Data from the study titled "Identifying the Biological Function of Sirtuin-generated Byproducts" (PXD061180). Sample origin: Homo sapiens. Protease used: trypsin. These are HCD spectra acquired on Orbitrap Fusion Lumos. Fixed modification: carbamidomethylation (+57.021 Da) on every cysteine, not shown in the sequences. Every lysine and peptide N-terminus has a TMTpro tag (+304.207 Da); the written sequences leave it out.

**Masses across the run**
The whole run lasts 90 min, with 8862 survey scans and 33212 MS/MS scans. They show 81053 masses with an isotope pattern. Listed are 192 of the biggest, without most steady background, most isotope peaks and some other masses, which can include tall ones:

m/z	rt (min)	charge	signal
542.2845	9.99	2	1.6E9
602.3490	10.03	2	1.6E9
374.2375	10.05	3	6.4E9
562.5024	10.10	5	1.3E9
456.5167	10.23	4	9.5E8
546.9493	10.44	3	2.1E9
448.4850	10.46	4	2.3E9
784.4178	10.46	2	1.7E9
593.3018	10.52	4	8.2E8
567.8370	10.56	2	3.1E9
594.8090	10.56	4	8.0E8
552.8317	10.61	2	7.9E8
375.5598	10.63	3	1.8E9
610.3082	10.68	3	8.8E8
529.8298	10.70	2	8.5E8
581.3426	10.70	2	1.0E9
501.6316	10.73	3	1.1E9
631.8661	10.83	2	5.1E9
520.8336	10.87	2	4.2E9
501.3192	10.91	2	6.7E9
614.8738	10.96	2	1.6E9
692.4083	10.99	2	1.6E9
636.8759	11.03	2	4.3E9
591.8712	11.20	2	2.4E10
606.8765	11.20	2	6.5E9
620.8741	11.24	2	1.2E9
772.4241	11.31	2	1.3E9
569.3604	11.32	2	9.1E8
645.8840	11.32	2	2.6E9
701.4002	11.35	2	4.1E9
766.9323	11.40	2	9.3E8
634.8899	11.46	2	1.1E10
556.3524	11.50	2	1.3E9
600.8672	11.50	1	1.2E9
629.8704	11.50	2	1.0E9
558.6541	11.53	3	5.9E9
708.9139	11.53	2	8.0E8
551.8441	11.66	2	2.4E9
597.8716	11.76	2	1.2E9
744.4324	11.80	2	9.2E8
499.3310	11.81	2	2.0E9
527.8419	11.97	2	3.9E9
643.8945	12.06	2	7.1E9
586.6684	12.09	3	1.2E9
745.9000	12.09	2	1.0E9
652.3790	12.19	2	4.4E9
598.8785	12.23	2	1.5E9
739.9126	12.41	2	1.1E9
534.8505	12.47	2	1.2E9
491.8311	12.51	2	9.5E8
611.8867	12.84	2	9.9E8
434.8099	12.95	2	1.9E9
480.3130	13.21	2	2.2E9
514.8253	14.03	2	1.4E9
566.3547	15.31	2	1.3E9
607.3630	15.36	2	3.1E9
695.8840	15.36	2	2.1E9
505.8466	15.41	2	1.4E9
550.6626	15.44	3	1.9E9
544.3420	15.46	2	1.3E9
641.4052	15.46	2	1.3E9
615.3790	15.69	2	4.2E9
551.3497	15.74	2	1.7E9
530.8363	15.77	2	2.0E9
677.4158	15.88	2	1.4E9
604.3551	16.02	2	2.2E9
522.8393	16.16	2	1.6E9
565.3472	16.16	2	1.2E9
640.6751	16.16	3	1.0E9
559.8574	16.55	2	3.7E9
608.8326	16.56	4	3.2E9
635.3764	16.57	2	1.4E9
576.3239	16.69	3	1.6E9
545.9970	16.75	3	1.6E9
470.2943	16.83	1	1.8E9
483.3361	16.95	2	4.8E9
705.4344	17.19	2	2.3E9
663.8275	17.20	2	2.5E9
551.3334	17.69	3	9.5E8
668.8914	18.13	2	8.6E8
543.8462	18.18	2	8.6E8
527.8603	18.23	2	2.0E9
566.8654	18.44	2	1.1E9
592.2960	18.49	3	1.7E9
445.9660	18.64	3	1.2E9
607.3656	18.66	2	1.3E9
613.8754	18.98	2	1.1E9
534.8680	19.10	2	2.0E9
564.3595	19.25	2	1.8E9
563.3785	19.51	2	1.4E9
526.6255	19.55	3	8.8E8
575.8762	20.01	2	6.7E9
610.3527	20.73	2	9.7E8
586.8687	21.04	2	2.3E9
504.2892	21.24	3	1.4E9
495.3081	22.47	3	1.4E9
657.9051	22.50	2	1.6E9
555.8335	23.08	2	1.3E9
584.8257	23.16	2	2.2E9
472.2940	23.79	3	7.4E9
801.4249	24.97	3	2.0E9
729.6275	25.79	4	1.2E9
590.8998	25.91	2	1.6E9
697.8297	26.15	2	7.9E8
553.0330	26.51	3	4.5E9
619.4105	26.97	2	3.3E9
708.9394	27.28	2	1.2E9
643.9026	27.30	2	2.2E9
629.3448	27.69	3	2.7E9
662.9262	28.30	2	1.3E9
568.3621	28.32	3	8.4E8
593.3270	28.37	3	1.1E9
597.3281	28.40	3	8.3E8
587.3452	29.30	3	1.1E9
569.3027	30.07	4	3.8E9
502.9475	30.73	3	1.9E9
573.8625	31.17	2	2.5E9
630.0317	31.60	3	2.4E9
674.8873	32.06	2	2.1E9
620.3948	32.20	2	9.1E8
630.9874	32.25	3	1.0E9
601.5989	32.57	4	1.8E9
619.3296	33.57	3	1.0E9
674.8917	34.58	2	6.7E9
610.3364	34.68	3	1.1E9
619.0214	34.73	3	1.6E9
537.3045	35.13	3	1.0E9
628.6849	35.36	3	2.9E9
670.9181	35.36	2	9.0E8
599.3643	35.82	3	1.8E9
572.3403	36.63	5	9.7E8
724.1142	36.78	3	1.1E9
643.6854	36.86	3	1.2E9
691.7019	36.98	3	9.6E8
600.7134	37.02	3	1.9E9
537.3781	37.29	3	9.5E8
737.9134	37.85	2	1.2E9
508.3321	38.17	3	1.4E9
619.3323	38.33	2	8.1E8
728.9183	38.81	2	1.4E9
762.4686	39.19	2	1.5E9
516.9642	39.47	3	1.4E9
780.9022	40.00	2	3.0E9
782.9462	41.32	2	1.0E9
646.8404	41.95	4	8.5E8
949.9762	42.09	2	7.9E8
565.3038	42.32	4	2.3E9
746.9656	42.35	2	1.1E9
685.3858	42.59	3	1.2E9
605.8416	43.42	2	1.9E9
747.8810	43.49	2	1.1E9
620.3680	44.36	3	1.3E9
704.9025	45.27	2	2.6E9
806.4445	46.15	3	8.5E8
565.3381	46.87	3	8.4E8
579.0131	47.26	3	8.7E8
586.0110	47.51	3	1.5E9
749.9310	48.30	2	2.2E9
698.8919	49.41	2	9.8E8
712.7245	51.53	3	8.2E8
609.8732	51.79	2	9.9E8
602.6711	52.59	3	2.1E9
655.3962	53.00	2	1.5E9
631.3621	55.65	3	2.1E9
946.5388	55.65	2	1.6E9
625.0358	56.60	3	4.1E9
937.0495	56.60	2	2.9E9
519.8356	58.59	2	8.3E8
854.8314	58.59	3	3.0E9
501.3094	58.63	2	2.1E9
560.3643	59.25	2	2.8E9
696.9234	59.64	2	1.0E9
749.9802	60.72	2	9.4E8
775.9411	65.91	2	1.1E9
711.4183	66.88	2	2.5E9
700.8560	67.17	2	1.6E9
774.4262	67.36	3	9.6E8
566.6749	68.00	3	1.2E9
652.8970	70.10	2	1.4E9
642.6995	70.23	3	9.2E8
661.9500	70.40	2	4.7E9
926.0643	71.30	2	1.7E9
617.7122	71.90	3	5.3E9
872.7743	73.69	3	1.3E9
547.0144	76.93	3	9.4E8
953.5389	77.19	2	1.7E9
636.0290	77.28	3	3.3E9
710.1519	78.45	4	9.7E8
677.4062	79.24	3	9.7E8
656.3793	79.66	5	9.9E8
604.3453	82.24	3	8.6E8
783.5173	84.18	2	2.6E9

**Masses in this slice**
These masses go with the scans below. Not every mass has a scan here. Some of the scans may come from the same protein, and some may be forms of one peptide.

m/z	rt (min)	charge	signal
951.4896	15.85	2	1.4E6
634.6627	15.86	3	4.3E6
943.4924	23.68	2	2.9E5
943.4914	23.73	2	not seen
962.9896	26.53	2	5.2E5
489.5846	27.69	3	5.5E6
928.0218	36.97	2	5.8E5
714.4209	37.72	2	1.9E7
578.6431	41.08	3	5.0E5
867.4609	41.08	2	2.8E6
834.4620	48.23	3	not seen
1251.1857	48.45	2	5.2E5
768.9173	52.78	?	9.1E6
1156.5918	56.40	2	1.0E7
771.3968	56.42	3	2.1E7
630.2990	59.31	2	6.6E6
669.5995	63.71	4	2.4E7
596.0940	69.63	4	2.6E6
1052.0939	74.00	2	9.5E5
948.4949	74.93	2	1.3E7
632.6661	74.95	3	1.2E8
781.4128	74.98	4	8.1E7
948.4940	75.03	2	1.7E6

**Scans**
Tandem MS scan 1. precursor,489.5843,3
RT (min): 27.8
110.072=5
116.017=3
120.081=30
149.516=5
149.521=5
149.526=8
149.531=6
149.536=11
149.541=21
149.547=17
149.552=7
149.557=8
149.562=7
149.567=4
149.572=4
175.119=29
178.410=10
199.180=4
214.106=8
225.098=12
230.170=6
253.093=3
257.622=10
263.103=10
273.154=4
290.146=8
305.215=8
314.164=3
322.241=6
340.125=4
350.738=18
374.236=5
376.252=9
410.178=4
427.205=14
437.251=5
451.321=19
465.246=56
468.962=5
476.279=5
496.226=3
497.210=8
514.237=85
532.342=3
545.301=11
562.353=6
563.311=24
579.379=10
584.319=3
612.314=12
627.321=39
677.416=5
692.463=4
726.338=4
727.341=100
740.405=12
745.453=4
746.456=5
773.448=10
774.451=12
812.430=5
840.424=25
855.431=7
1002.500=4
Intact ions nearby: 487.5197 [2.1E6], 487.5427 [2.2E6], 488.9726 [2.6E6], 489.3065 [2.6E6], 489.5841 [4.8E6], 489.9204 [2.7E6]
ID: CFDLISHDR
Conf.: 99%
Protein: Arf-GAP with SH3 domain, ANK repeat and PH domain-containing protein 2 (ASAP2, O43150)
Fragment assignments:
110.072=5 imm H
116.017=3 ?
120.081=30 imm F
149.516=5 ?
149.521=5 ?
149.526=8 ?
149.531=6 ?
149.536=11 ?
149.541=21 ?
149.547=17 ?
149.552=7 ?
149.557=8 ?
149.562=7 ?
149.567=4 ?
149.572=4 ?
175.119=29 y1
178.410=10 ?
199.180=4 ?
214.106=8 y3 2+
225.098=12 int(SH)
230.170=6 ?
253.093=3 int(HD)
257.622=10 y4 2+
263.103=10 int(FD)
273.154=4 ?
290.146=8 y2
305.215=8 intact tag
314.164=3 y5 2+
322.241=6 ?
340.125=4 int(SHD)
350.738=18 ?
374.236=5 ?
376.252=9 ?
410.178=4 y3-NH3
427.205=14 y3
437.251=5 a1
451.321=19 ?
465.246=56 b1
468.962=5 ?
476.279=5 ?
496.226=3 y4-H2O
497.210=8 y4-NH3
514.237=85 y4
532.342=3 ?
545.301=11 ?
562.353=6 ?
563.311=24 ?
579.379=10 ?
584.319=3 a2
612.314=12 b2
627.321=39 y5
677.416=5 ?
692.463=4 ?
726.338=4 ?
727.341=100 b3
740.405=12 y6
745.453=4 ?
746.456=5 ?
773.448=10 ?
774.451=12 ?
812.430=5 a4
840.424=25 b4
855.431=7 y7
1002.500=4 y8

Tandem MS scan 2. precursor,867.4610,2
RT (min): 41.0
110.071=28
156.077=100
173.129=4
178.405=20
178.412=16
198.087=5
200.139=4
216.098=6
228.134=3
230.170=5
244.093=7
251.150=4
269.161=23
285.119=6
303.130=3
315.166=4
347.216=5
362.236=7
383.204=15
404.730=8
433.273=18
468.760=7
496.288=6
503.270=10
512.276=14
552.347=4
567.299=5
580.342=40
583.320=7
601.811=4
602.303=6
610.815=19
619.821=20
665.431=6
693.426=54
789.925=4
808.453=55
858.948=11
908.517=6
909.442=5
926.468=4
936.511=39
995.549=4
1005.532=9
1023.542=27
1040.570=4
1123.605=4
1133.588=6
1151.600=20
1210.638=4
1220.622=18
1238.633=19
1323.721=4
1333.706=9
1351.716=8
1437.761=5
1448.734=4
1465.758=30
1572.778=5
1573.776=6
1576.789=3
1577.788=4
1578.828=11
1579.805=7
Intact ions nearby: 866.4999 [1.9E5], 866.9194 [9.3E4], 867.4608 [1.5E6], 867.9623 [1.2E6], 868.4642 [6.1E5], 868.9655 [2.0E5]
ID: GAFIDQSQSLNIH
Conf.: 99%
Protein: Ribonucleoside-diphosphate reductase large subunit (RRM1, P23921)
Fragment assignments:
110.071=28 imm H
156.077=100 y1
173.129=4 ?
178.405=20 ?
178.412=16 ?
198.087=5 int(QS-H2O)
200.139=4 int(LN-CO)
216.098=6 int(QS)
228.134=3 int(LN)
230.170=5 ?
244.093=7 int(DQ)
251.150=4 y2-H2O
269.161=23 y2
285.119=6 int(SQS-H2O)
303.130=3 int(SQS)
315.166=4 int(SLN)
347.216=5 ?
362.236=7 b1
383.204=15 y3
404.730=8 ?
433.273=18 b2
468.760=7 ?
496.288=6 y4
503.270=10 ?
512.276=14 ?
552.347=4 a3
567.299=5 ?
580.342=40 b3
583.320=7 y5
601.811=4 ?
602.303=6 ?
610.815=19 ?
619.821=20 ?
665.431=6 a4
693.426=54 b4
789.925=4 ?
808.453=55 b5
858.948=11 p-NH3 2+
908.517=6 a6
909.442=5 y8-NH3
926.468=4 y8
936.511=39 b6
995.549=4 a7
1005.532=9 b7-H2O
1023.542=27 b7
1040.570=4 ?
1123.605=4 a8
1133.588=6 b8-H2O
1151.600=20 b8
1210.638=4 a9
1220.622=18 b9-H2O
1238.633=19 b9
1323.721=4 a10
1333.706=9 b10-H2O
1351.716=8 b10
1437.761=5 a11
1448.734=4 b11-NH3
1465.758=30 b11
1572.778=5 ?
1573.776=6 ?
1576.789=3 ?
1577.788=4 ?
1578.828=11 ?
1579.805=7 ?

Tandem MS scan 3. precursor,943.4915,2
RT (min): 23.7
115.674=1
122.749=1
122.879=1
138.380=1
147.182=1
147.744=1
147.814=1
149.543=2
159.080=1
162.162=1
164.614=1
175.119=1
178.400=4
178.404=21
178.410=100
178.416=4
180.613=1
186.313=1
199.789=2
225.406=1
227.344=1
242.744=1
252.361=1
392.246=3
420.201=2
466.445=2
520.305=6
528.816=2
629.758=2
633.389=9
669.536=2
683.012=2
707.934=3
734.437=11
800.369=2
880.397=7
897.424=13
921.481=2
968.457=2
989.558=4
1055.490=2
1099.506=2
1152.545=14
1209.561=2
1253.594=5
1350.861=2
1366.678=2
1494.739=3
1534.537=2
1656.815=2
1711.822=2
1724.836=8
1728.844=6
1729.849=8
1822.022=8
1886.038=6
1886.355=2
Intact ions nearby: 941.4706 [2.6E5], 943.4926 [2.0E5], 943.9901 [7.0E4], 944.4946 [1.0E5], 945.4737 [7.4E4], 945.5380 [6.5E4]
ID: SGALTPSAPPGPEMNR
Conf.: 99%
Protein: Protein transport protein Sec16A (SEC16A, O15027)
Fragment assignments:
115.674=1 ?
122.749=1 ?
122.879=1 ?
138.380=1 ?
147.182=1 ?
147.744=1 ?
147.814=1 ?
149.543=2 ?
159.080=1 ?
162.162=1 ?
164.614=1 ?
175.119=1 y1
178.400=4 ?
178.404=21 ?
178.410=100 ?
178.416=4 ?
180.613=1 ?
186.313=1 ?
199.789=2 ?
225.406=1 ?
227.344=1 ?
242.744=1 ?
252.361=1 ?
392.246=3 b1
420.201=2 y3
466.445=2 ?
520.305=6 b3
528.816=2 ?
629.758=2 ?
633.389=9 b4
669.536=2 ?
683.012=2 ?
707.934=3 ?
734.437=11 b5
800.369=2 y7
880.397=7 y8-NH3
897.424=13 y8
921.481=2 ?
968.457=2 y9
989.558=4 b8
1055.490=2 y10
1099.506=2 ?
1152.545=14 y11
1209.561=2 ?
1253.594=5 y12
1350.861=2 ?
1366.678=2 y13
1494.739=3 y15
1534.537=2 ?
1656.815=2 ?
1711.822=2 ?
1724.836=8 ?
1728.844=6 ?
1729.849=8 ?
1822.022=8 ?
1886.038=6 ?
1886.355=2 ?

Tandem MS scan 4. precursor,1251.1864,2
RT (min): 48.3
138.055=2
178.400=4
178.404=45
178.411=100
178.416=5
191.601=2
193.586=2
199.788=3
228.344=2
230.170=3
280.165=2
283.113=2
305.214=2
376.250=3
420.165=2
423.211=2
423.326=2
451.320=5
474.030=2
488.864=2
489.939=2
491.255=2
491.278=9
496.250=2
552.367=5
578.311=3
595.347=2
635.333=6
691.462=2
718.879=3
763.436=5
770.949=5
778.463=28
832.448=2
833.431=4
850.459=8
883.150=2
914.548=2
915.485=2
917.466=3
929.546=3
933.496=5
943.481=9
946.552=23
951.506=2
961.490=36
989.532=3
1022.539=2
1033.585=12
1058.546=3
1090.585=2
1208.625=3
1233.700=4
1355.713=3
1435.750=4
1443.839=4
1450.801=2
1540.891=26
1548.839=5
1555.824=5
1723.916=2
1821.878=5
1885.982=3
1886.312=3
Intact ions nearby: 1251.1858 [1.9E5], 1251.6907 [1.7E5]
ID: ADSGPTQPPLSLSPAPETK
Conf.: 99%
Protein: Protein transport protein Sec16A (SEC16A, O15027)
Fragment assignments:
138.055=2 ?
178.400=4 ?
178.404=45 ?
178.411=100 ?
178.416=5 ?
191.601=2 ?
193.586=2 ?
199.788=3 ?
228.344=2 ?
230.170=3 ?
280.165=2 ?
283.113=2 ?
305.214=2 intact tag
376.250=3 b1
420.165=2 ?
423.211=2 ?
423.326=2 ?
451.320=5 y1
474.030=2 ?
488.864=2 ?
489.939=2 ?
491.255=2 ?
491.278=9 b2
496.250=2 ?
552.367=5 y2
578.311=3 b3
595.347=2 int(PPLSLS)
635.333=6 b4
691.462=2 ?
718.879=3 ?
763.436=5 ?
770.949=5 y12 2+
778.463=28 y4
832.448=2 ?
833.431=4 b6
850.459=8 ?
883.150=2 ?
914.548=2 ?
915.485=2 ?
917.466=3 ?
929.546=3 ?
933.496=5 a7
943.481=9 b7-H2O
946.552=23 y6
951.506=2 ?
961.490=36 b7
989.532=3 ?
1022.539=2 ?
1033.585=12 y7
1058.546=3 b8
1090.585=2 ?
1208.625=3 ?
1233.700=4 y9
1355.713=3 b11
1435.750=4 ?
1443.839=4 y11
1450.801=2 ?
1540.891=26 y12
1548.839=5 ?
1555.824=5 b13
1723.916=2 b15
1821.878=5 ?
1885.982=3 ?
1886.312=3 ?

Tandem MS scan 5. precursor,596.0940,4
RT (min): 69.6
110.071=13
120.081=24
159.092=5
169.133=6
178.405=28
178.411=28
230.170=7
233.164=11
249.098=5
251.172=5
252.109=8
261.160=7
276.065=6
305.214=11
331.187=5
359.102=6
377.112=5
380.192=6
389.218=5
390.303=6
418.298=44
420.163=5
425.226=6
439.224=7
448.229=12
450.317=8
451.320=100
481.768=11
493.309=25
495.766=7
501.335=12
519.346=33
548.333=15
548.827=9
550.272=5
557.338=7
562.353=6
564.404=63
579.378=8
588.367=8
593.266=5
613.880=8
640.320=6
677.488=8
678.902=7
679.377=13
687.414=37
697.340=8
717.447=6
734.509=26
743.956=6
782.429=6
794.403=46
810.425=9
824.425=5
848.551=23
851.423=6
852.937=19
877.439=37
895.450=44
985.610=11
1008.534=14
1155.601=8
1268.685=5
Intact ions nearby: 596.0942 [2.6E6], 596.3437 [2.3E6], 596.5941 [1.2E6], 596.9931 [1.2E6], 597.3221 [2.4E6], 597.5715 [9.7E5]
ID: LTCDTIFIQHNGLIK
Conf.: 99%
Protein: Nuclear receptor-binding protein (NRBP1, Q9UHY1)
Fragment assignments:
110.071=13 imm H
120.081=24 imm F
159.092=5 ?
169.133=6 ?
178.405=28 ?
178.411=28 ?
230.170=7 ?
233.164=11 int(IF-CO)
249.098=5 ?
251.172=5 ?
252.109=8 int(HN)
261.160=7 int(IF)
276.065=6 int(CD)
305.214=11 intact tag
331.187=5 ?
359.102=6 int(TCD-H2O)
377.112=5 int(TCD)
380.192=6 ?
389.218=5 int(FIQ)
390.303=6 a1
418.298=44 b1
420.163=5 ?
425.226=6 ?
439.224=7 ?
448.229=12 ?
450.317=8 ?
451.320=100 y1
481.768=11 ?
493.309=25 y6 2+
495.766=7 ?
501.335=12 b2-H2O
519.346=33 b2
548.333=15 ?
548.827=9 y7-NH3 2+
550.272=5 ?
557.338=7 y7 2+
562.353=6 ?
564.404=63 y2
579.378=8 ?
588.367=8 ?
593.266=5 ?
613.880=8 y8 2+
640.320=6 ?
677.488=8 y3
678.902=7 y9-NH3 2+
679.377=13 b3
687.414=37 y9 2+
697.340=8 ?
717.447=6 ?
734.509=26 y4
743.956=6 y10 2+
782.429=6 ?
794.403=46 b4
810.425=9 ?
824.425=5 b11 2+
848.551=23 y5
851.423=6 ?
852.937=19 b12 2+
877.439=37 b5-H2O
895.450=44 b5
985.610=11 y6
1008.534=14 b6
1155.601=8 b7
1268.685=5 b8

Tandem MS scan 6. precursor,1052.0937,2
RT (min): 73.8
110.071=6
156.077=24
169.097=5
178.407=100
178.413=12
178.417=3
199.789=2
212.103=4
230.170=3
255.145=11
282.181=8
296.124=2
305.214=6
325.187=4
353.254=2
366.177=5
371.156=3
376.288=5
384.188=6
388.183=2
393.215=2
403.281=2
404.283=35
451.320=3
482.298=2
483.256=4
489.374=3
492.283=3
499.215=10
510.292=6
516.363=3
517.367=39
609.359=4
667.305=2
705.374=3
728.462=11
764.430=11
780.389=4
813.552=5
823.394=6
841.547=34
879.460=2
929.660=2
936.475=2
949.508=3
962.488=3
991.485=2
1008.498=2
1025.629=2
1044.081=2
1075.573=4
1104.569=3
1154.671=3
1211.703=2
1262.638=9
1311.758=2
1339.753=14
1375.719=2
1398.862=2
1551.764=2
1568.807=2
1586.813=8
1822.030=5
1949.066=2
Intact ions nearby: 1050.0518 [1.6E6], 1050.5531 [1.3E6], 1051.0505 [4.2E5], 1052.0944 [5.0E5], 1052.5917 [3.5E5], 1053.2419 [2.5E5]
ID: VIPNLPSEGQPALVEVH
Conf.: 99%
Protein: Protein transport protein Sec16A (SEC16A, O15027)
Fragment assignments:
110.071=6 imm H
156.077=24 y1
169.097=5 int(PA)
178.407=100 ?
178.413=12 ?
178.417=3 ?
199.789=2 ?
212.103=4 int(PN)
230.170=3 ?
255.145=11 y2
282.181=8 int(PAL)
296.124=2 ?
305.214=6 intact tag
325.187=4 int(IPN)
353.254=2 ?
366.177=5 y3-H2O
371.156=3 int(PSEG)
376.288=5 a1
384.188=6 y3
388.183=2 ?
393.215=2 ?
403.281=2 ?
404.283=35 b1
451.320=3 ?
482.298=2 ?
483.256=4 y4
489.374=3 a2
492.283=3 ?
499.215=10 int(PSEGQ)
510.292=6 int(PALVE)
516.363=3 ?
517.367=39 b2
609.359=4 int(PALVEV)
667.305=2 ?
705.374=3 ?
728.462=11 b4
764.430=11 y7
780.389=4 ?
813.552=5 a5
823.394=6 ?
841.547=34 b5
879.460=2 ?
929.660=2 ?
936.475=2 ?
949.508=3 y9
962.488=3 ?
991.485=2 ?
1008.498=2 ?
1025.629=2 b7
1044.081=2 ?
1075.573=4 ?
1104.569=3 ?
1154.671=3 b8
1211.703=2 b9
1262.638=9 y12
1311.758=2 a10
1339.753=14 b10
1375.719=2 y13
1398.862=2 ?
1551.764=2 ?
1568.807=2 y15-H2O
1586.813=8 y15
1822.030=5 ?
1949.066=2 ?

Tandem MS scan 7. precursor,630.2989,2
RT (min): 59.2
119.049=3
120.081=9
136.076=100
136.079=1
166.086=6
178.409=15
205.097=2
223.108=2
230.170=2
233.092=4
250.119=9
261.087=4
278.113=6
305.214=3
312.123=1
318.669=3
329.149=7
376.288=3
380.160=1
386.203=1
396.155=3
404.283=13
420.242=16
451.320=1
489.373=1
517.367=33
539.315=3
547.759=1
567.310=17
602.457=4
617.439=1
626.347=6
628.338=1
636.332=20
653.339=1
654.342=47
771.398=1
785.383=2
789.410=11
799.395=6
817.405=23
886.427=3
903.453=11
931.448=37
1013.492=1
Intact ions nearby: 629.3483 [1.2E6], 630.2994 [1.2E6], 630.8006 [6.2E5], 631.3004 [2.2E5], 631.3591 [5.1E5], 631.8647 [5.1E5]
ID: DFSYNYF
Conf.: 99%
Protein: Ribonucleoside-diphosphate reductase large subunit (RRM1, P23921)
Fragment assignments:
119.049=3 ?
120.081=9 imm F
136.076=100 imm Y
136.079=1 ?
166.086=6 y1
178.409=15 ?
205.097=2 ?
223.108=2 ?
230.170=2 ?
233.092=4 ?
250.119=9 int(YN-CO)
261.087=4 ?
278.113=6 int(YN)
305.214=3 intact tag
312.123=1 ?
318.669=3 ?
329.149=7 y2
376.288=3 ?
380.160=1 ?
386.203=1 ?
396.155=3 ?
404.283=13 ?
420.242=16 b1
451.320=1 ?
489.373=1 ?
517.367=33 ?
539.315=3 a2
547.759=1 ?
567.310=17 b2
602.457=4 ?
617.439=1 ?
626.347=6 a3
628.338=1 ?
636.332=20 b3-H2O
653.339=1 ?
654.342=47 b3
771.398=1 ?
785.383=2 ?
789.410=11 a4
799.395=6 b4-H2O
817.405=23 b4
886.427=3 ?
903.453=11 a5
931.448=37 b5
1013.492=1 ?

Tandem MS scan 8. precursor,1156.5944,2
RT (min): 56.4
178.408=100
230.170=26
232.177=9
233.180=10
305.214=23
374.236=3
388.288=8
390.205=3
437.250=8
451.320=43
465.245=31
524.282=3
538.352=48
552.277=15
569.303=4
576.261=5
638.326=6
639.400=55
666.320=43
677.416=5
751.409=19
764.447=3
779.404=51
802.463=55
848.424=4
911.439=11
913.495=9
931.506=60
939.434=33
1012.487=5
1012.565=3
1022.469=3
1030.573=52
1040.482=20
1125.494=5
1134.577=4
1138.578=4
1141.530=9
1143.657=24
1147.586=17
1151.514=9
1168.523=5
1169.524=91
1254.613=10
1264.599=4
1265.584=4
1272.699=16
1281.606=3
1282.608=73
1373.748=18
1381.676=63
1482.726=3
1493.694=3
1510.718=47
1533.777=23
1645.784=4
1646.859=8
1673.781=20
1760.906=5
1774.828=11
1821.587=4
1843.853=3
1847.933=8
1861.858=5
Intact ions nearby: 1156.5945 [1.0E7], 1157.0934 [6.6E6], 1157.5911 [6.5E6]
ID: CSNLCTEIVEYTSK
Conf.: 99%
Protein: Ribonucleoside-diphosphate reductase large subunit (RRM1, P23921)
Fragment assignments:
178.408=100 ?
230.170=26 ?
232.177=9 ?
233.180=10 ?
305.214=23 intact tag
374.236=3 ?
388.288=8 ?
390.205=3 ?
437.250=8 a1
451.320=43 y1
465.245=31 b1
524.282=3 a2
538.352=48 y2
552.277=15 b2
569.303=4 ?
576.261=5 ?
638.326=6 a3
639.400=55 y3
666.320=43 b3
677.416=5 ?
751.409=19 a4
764.447=3 ?
779.404=51 b4
802.463=55 y4
848.424=4 ?
911.439=11 a5
913.495=9 y5-H2O
931.506=60 y5
939.434=33 b5
1012.487=5 a6
1012.565=3 y6-H2O
1022.469=3 b6-H2O
1030.573=52 y6
1040.482=20 b6
1125.494=5 ?
1134.577=4 ?
1138.578=4 ?
1141.530=9 a7
1143.657=24 y7
1147.586=17 p-H2O 2+
1151.514=9 b7-H2O
1168.523=5 ?
1169.524=91 b7
1254.613=10 a8
1264.599=4 b8-H2O
1265.584=4 b8-NH3
1272.699=16 y8
1281.606=3 ?
1282.608=73 b8
1373.748=18 y9
1381.676=63 b9
1482.726=3 a10
1493.694=3 b10-NH3
1510.718=47 b10
1533.777=23 y10
1645.784=4 a11
1646.859=8 y11
1673.781=20 b11
1760.906=5 y12
1774.828=11 b12
1821.587=4 ?
1843.853=3 b13-H2O
1847.933=8 y13
1861.858=5 b13

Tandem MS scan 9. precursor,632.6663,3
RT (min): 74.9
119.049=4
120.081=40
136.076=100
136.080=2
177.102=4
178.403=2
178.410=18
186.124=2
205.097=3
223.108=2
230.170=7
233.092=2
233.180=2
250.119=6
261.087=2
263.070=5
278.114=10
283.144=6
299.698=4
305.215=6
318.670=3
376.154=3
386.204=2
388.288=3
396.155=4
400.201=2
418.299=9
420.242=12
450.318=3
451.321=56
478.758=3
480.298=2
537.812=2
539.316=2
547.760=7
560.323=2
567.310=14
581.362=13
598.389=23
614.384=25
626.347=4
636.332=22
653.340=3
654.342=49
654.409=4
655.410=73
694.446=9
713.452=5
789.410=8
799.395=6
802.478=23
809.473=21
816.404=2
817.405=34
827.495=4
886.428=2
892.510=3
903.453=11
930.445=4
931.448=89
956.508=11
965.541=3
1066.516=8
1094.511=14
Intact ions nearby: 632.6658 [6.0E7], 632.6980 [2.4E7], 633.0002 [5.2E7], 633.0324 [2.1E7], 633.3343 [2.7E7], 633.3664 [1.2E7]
Compared with scan 7, this peptide measures about 636.39 Da heavier. Shared peaks include scan 7's b1, b2, b3, b4 and b5. Moved by the same mass: scan 7's y1 to 802.48 (y4 here), y2 to 965.54 (y5 here).
ID: DFSYNYFGFK
Conf.: 99%
Protein: Ribonucleoside-diphosphate reductase large subunit (RRM1, P23921)
Fragment assignments:
119.049=4 ?
120.081=40 imm F
136.076=100 imm Y
136.080=2 ?
177.102=4 int(FG-CO)
178.403=2 ?
178.410=18 ?
186.124=2 ?
205.097=3 int(FG)
223.108=2 ?
230.170=7 ?
233.092=2 ?
233.180=2 ?
250.119=6 int(YN-CO)
261.087=2 ?
263.070=5 ?
278.114=10 int(YN)
283.144=6 ?
299.698=4 y2 2+
305.215=6 intact tag
318.670=3 ?
376.154=3 ?
386.204=2 ?
388.288=3 ?
396.155=4 ?
400.201=2 ?
418.299=9 ?
420.242=12 b1
450.318=3 ?
451.321=56 y1
478.758=3 ?
480.298=2 ?
537.812=2 ?
539.316=2 a2
547.760=7 ?
560.323=2 ?
567.310=14 b2
581.362=13 y2-NH3
598.389=23 y2
614.384=25 ?
626.347=4 a3
636.332=22 b3-H2O
653.340=3 ?
654.342=49 b3
654.409=4 ?
655.410=73 y3
694.446=9 ?
713.452=5 ?
789.410=8 a4
799.395=6 b4-H2O
802.478=23 y4
809.473=21 ?
816.404=2 ?
817.405=34 b4
827.495=4 ?
886.428=2 ?
892.510=3 ?
903.453=11 a5
930.445=4 ?
931.448=89 b5
956.508=11 ?
965.541=3 y5
1066.516=8 a6
1094.511=14 b6

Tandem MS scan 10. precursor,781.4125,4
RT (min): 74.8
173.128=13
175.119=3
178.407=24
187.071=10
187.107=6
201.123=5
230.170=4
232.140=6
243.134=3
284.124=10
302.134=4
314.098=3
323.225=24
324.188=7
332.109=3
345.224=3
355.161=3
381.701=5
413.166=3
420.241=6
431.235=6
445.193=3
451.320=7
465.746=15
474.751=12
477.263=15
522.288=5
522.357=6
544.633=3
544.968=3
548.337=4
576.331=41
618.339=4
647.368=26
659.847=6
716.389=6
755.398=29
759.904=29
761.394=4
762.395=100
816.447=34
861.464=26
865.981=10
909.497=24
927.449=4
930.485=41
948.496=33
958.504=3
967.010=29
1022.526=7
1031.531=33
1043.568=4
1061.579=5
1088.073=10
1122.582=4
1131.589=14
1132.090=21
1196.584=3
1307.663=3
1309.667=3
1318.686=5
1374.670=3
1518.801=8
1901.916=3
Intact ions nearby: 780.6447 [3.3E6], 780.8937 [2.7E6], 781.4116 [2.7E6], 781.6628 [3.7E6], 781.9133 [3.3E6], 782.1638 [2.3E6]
ID: not identified

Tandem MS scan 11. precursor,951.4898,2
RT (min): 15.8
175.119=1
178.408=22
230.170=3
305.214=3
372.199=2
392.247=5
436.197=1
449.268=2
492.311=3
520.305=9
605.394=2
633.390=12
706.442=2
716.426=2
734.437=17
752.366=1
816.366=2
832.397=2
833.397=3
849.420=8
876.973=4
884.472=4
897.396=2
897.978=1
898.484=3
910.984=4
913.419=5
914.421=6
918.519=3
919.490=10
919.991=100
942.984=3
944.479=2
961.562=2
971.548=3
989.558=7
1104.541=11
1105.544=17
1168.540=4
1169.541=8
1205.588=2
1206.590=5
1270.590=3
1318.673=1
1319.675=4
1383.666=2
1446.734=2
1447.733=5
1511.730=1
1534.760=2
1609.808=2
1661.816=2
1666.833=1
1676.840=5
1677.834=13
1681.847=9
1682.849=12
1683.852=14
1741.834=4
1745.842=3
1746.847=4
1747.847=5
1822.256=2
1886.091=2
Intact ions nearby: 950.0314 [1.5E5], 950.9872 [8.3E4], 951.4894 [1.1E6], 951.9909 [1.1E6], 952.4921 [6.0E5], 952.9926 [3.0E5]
Compared with scan 3, this peptide measures about 16.00 Da heavier. Shared peaks include that scan's b1, b3, b4, b5, b8 and y1. Shifted by that mass: that scan's y3 to 436.20, y7 to 816.37, y8 to 913.42, y11 to 1168.54.
ID: SGALTPSAPPGPEM(ox)NR
Conf.: 98%
Protein: Protein transport protein Sec16A (SEC16A, O15027)
Fragment assignments:
175.119=1 y1
178.408=22 ?
230.170=3 ?
305.214=3 intact tag
372.199=2 y3-CH4SO
392.247=5 b1
436.197=1 y3
449.268=2 b2
492.311=3 a3
520.305=9 b3
605.394=2 a4
633.390=12 b4
706.442=2 a5
716.426=2 b5-H2O
734.437=17 b5
752.366=1 y7-CH4SO
816.366=2 y7
832.397=2 ?
833.397=3 ?
849.420=8 y8-CH4SO
876.973=4 ?
884.472=4 ?
897.396=2 ?
897.978=1 ?
898.484=3 ?
910.984=4 ?
913.419=5 y8
914.421=6 y8 13C
918.519=3 b7
919.490=10 p-CH4SO 2+
919.991=100 ?
942.984=3 p-NH3 2+
944.479=2 ?
961.562=2 a8
971.548=3 b8-H2O
989.558=7 b8
1104.541=11 y11-CH4SO
1105.544=17 ?
1168.540=4 y11
1169.541=8 ?
1205.588=2 y12-CH4SO
1206.590=5 ?
1270.590=3 ?
1318.673=1 y13-CH4SO
1319.675=4 ?
1383.666=2 ?
1446.734=2 y15-CH4SO
1447.733=5 ?
1511.730=1 ?
1534.760=2 ?
1609.808=2 ?
1661.816=2 ?
1666.833=1 ?
1676.840=5 ?
1677.834=13 ?
1681.847=9 ?
1682.849=12 ?
1683.852=14 ?
1741.834=4 ?
1745.842=3 ?
1746.847=4 ?
1747.847=5 ?
1822.256=2 ?
1886.091=2 ?

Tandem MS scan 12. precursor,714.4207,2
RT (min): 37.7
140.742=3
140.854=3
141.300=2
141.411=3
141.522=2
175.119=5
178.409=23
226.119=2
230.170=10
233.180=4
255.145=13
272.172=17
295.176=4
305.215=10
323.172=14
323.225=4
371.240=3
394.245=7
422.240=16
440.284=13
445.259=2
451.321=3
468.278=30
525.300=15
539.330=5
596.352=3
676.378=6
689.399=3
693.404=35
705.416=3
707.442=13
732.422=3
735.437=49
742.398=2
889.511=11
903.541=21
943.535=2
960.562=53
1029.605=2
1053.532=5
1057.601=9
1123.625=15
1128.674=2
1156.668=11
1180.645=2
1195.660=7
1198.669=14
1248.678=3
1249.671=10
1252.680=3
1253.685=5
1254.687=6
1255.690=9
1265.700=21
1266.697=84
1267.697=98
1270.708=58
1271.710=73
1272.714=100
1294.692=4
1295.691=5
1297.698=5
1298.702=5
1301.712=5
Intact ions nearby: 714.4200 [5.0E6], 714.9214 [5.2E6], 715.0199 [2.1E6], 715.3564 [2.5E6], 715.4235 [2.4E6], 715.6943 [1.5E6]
ID: YGPLPGPAVPR
Conf.: 99%
Protein: Protein transport protein Sec16A (SEC16A, O15027)
Fragment assignments:
140.742=3 ?
140.854=3 ?
141.300=2 ?
141.411=3 ?
141.522=2 ?
175.119=5 y1
178.409=23 ?
226.119=2 int(GPA)
230.170=10 ?
233.180=4 ?
255.145=13 y2-NH3
272.172=17 y2
295.176=4 ?
305.215=10 intact tag
323.172=14 int(PGPA)
323.225=4 ?
371.240=3 y3
394.245=7 ?
422.240=16 int(PGPAV)
440.284=13 a1
445.259=2 ?
451.321=3 ?
468.278=30 b1
525.300=15 b2
539.330=5 y5
596.352=3 y6
676.378=6 y7-NH3
689.399=3 ?
693.404=35 y7
705.416=3 p-H2O 2+
707.442=13 a4
732.422=3 ?
735.437=49 b4
742.398=2 ?
889.511=11 b6
903.541=21 y9
943.535=2 y10-NH3
960.562=53 y10
1029.605=2 a8
1053.532=5 ?
1057.601=9 b8
1123.625=15 ?
1128.674=2 a9
1156.668=11 b9
1180.645=2 ?
1195.660=7 ?
1198.669=14 ?
1248.678=3 ?
1249.671=10 ?
1252.680=3 ?
1253.685=5 ?
1254.687=6 ?
1255.690=9 ?
1265.700=21 ?
1266.697=84 ?
1267.697=98 ?
1270.708=58 ?
1271.710=73 ?
1272.714=100 ?
1294.692=4 ?
1295.691=5 ?
1297.698=5 ?
1298.702=5 ?
1301.712=5 ?

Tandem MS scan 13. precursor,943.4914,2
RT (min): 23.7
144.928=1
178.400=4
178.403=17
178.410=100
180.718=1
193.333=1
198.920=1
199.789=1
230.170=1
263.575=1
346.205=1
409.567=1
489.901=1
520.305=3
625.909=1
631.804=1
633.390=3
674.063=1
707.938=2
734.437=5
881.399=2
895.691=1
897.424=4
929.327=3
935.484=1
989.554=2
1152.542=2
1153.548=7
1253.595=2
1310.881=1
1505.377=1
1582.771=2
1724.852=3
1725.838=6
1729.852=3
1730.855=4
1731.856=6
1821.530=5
The same precursor as scan 3 and at about the same time. The peaks in common include that scan's b3, b4, b5, b8, y8, y11 and y12.
ID: SGALTPSAPPGPEMNR
Conf.: 85%
Protein: Protein transport protein Sec16A (SEC16A, O15027)
Fragment assignments:
144.928=1 ?
178.400=4 ?
178.403=17 ?
178.410=100 ?
180.718=1 ?
193.333=1 ?
198.920=1 ?
199.789=1 ?
230.170=1 ?
263.575=1 ?
346.205=1 ?
409.567=1 ?
489.901=1 ?
520.305=3 b3
625.909=1 ?
631.804=1 ?
633.390=3 b4
674.063=1 ?
707.938=2 ?
734.437=5 b5
881.399=2 ?
895.691=1 ?
897.424=4 y8
929.327=3 ?
935.484=1 ?
989.554=2 b8
1152.542=2 y11
1153.548=7 ?
1253.595=2 y12
1310.881=1 ?
1505.377=1 ?
1582.771=2 ?
1724.852=3 ?
1725.838=6 ?
1729.852=3 ?
1730.855=4 ?
1731.856=6 ?
1821.530=5 ?

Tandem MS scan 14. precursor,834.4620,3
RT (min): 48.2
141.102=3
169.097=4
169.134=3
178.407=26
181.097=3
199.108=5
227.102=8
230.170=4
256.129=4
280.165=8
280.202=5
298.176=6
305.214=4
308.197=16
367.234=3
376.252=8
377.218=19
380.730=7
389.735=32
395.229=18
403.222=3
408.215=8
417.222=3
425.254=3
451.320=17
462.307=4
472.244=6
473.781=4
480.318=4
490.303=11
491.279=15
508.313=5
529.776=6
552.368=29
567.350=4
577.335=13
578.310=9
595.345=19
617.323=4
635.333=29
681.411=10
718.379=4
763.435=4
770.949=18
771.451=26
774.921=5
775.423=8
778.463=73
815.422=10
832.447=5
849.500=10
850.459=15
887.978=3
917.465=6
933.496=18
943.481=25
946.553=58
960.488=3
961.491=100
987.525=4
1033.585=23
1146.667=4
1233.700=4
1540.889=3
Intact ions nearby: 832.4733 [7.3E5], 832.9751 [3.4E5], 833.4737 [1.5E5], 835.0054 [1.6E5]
The same neutral mass as scan 4, in a different charge state and at about the same time. Recurring here: scan 4's y1, y2, y4, y6, y7, y9, y12 and y12 2+.
ID: ADSGPTQPPLSLSPAPETK
Conf.: 99%
Protein: Protein transport protein Sec16A (SEC16A, O15027)
Fragment assignments:
141.102=3 int(PA-CO)
169.097=4 int(PA)
169.134=3 ?
178.407=26 ?
181.097=3 int(PT-H2O)
199.108=5 int(PT)
227.102=8 int(PE)
230.170=4 ?
256.129=4 int(GPT)
280.165=8 int(PLS-H2O)
280.202=5 ?
298.176=6 int(PLS)
305.214=4 intact tag
308.197=16 int(PPL)
367.234=3 ?
376.252=8 b1
377.218=19 ?
380.730=7 y4-H2O 2+
389.735=32 y4 2+
395.229=18 int(PPLS)
403.222=3 ?
408.215=8 ?
417.222=3 ?
425.254=3 y5 2+
451.320=17 y1
462.307=4 ?
472.244=6 ?
473.781=4 y6 2+
480.318=4 ?
490.303=11 ?
491.279=15 b2
508.313=5 int(PPLSL)
529.776=6 ?
552.368=29 y2
567.350=4 ?
577.335=13 ?
578.310=9 b3
595.345=19 int(PPLSLS)
617.323=4 b4-H2O
635.333=29 b4
681.411=10 y3
718.379=4 ?
763.435=4 ?
770.949=18 y12 2+
771.451=26 y12 2+ 13C
774.921=5 ?
775.423=8 ?
778.463=73 y4
815.422=10 b6-H2O
832.447=5 ?
849.500=10 y5
850.459=15 ?
887.978=3 ?
917.465=6 ?
933.496=18 a7
943.481=25 b7-H2O
946.553=58 y6
960.488=3 ?
961.491=100 b7
987.525=4 ?
1033.585=23 y7
1146.667=4 y8
1233.700=4 y9
1540.889=3 y12

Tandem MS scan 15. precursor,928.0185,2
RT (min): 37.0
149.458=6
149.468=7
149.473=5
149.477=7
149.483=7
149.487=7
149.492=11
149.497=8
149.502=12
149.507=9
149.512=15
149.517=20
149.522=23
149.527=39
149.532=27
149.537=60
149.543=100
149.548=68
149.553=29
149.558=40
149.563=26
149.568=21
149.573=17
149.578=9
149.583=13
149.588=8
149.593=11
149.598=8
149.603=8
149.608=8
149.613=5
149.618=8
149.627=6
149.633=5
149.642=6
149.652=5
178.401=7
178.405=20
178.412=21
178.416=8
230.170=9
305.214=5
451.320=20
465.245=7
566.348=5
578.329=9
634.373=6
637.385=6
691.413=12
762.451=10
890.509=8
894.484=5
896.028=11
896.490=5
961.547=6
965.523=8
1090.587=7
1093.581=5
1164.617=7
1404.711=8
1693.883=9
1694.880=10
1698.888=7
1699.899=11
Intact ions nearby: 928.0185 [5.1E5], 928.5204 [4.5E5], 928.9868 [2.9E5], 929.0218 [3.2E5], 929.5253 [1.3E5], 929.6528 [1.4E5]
ID: CLLAQAEQADK
Conf.: 90%
Protein: Protein lin-54 homolog (LIN54, Q6MZP7)
Fragment assignments:
149.458=6 ?
149.468=7 ?
149.473=5 ?
149.477=7 ?
149.483=7 ?
149.487=7 ?
149.492=11 ?
149.497=8 ?
149.502=12 ?
149.507=9 ?
149.512=15 ?
149.517=20 ?
149.522=23 ?
149.527=39 ?
149.532=27 ?
149.537=60 ?
149.543=100 ?
149.548=68 ?
149.553=29 ?
149.558=40 ?
149.563=26 ?
149.568=21 ?
149.573=17 ?
149.578=9 ?
149.583=13 ?
149.588=8 ?
149.593=11 ?
149.598=8 ?
149.603=8 ?
149.608=8 ?
149.613=5 ?
149.618=8 ?
149.627=6 ?
149.633=5 ?
149.642=6 ?
149.652=5 ?
178.401=7 ?
178.405=20 ?
178.412=21 ?
178.416=8 ?
230.170=9 ?
305.214=5 intact tag
451.320=20 y1
465.245=7 b1
566.348=5 y2
578.329=9 b2
634.373=6 ?
637.385=6 y3
691.413=12 b3
762.451=10 b4
890.509=8 b5
894.484=5 y5
896.028=11 ?
896.490=5 ?
961.547=6 b6
965.523=8 y6
1090.587=7 b7
1093.581=5 y7
1164.617=7 y8
1404.711=8 b10
1693.883=9 ?
1694.880=10 ?
1698.888=7 ?
1699.899=11 ?

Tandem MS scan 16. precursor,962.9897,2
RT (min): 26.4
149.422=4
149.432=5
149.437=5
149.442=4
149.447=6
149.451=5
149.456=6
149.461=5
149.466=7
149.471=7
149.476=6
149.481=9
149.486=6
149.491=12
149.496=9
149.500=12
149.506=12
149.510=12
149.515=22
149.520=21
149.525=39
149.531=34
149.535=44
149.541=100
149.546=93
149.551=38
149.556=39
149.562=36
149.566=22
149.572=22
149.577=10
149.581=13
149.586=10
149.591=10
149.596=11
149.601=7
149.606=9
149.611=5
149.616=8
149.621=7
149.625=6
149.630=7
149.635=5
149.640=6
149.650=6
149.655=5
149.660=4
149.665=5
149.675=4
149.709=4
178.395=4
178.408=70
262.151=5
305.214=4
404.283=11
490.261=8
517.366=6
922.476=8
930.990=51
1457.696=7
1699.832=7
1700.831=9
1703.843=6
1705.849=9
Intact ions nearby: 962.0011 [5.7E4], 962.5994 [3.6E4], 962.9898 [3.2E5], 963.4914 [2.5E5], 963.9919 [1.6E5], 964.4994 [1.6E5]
ID: VLSNLNNNM(ox)DVESR
Conf.: 30%
Protein: Protein transport protein Sec16A (SEC16A, O15027), if the peptide is right
Fragment assignments:
149.422=4 ?
149.432=5 ?
149.437=5 ?
149.442=4 ?
149.447=6 ?
149.451=5 ?
149.456=6 ?
149.461=5 ?
149.466=7 ?
149.471=7 ?
149.476=6 ?
149.481=9 ?
149.486=6 ?
149.491=12 ?
149.496=9 ?
149.500=12 ?
149.506=12 ?
149.510=12 ?
149.515=22 ?
149.520=21 ?
149.525=39 ?
149.531=34 ?
149.535=44 ?
149.541=100 ?
149.546=93 ?
149.551=38 ?
149.556=39 ?
149.562=36 ?
149.566=22 ?
149.572=22 ?
149.577=10 ?
149.581=13 ?
149.586=10 ?
149.591=10 ?
149.596=11 ?
149.601=7 ?
149.606=9 ?
149.611=5 ?
149.616=8 ?
149.621=7 ?
149.625=6 ?
149.630=7 ?
149.635=5 ?
149.640=6 ?
149.650=6 ?
149.655=5 ?
149.660=4 ?
149.665=5 ?
149.675=4 ?
149.709=4 ?
178.395=4 ?
178.408=70 ?
262.151=5 y2
305.214=4 intact tag
404.283=11 b1
490.261=8 y4
517.366=6 b2
922.476=8 ?
930.990=51 p-CH4SO 2+
1457.696=7 y13-CH4SO
1699.832=7 ?
1700.831=9 ?
1703.843=6 ?
1705.849=9 ?

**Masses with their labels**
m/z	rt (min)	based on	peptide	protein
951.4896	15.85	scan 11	SGALTPSAPPGPEM(ox)NR	SEC16A
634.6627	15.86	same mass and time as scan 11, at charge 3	SGALTPSAPPGPEM(ox)NR	SEC16A
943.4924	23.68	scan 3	SGALTPSAPPGPEMNR	SEC16A
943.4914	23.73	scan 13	SGALTPSAPPGPEMNR	SEC16A
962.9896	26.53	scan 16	VLSNLNNNM(ox)DVESR (only a guess)	SEC16A, if the peptide is right
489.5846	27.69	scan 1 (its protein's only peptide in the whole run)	CFDLISHDR	ASAP2 (rests on one peptide)
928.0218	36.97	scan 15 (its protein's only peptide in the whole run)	CLLAQAEQADK	LIN54 (rests on one peptide)
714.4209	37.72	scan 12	YGPLPGPAVPR	SEC16A
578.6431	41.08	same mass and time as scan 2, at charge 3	GAFIDQSQSLNIH	RRM1
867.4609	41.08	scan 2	GAFIDQSQSLNIH	RRM1
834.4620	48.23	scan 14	ADSGPTQPPLSLSPAPETK	SEC16A
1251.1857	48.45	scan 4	ADSGPTQPPLSLSPAPETK	SEC16A
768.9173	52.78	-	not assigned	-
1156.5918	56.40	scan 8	CSNLCTEIVEYTSK	RRM1
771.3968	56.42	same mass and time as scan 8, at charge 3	CSNLCTEIVEYTSK	RRM1
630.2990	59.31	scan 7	DFSYNYF	RRM1
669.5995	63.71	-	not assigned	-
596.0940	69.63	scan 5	LTCDTIFIQHNGLIK	NRBP1
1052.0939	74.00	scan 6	VIPNLPSEGQPALVEVH	SEC16A
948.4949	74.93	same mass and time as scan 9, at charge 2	DFSYNYFGFK	RRM1
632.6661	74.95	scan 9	DFSYNYFGFK	RRM1
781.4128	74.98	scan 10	not assigned	-
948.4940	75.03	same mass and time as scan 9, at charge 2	DFSYNYFGFK	RRM1

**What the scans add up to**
- Scans 2, 7, 8 and 9: 4 peptides of Ribonucleoside-diphosphate reductase large subunit (RRM1, P23921). These scans cover residues 140-149, 425-438 and 699-711 of its 792 residues.
- Scans 3, 4, 6, 11, 12, 13 and 14: 4 peptides of Protein transport protein Sec16A (SEC16A, O15027). These scans cover residues 125-140, 489-499, 1463-1479 and 2071-2089 of its 2357 residues. Scan 16 may belong here too.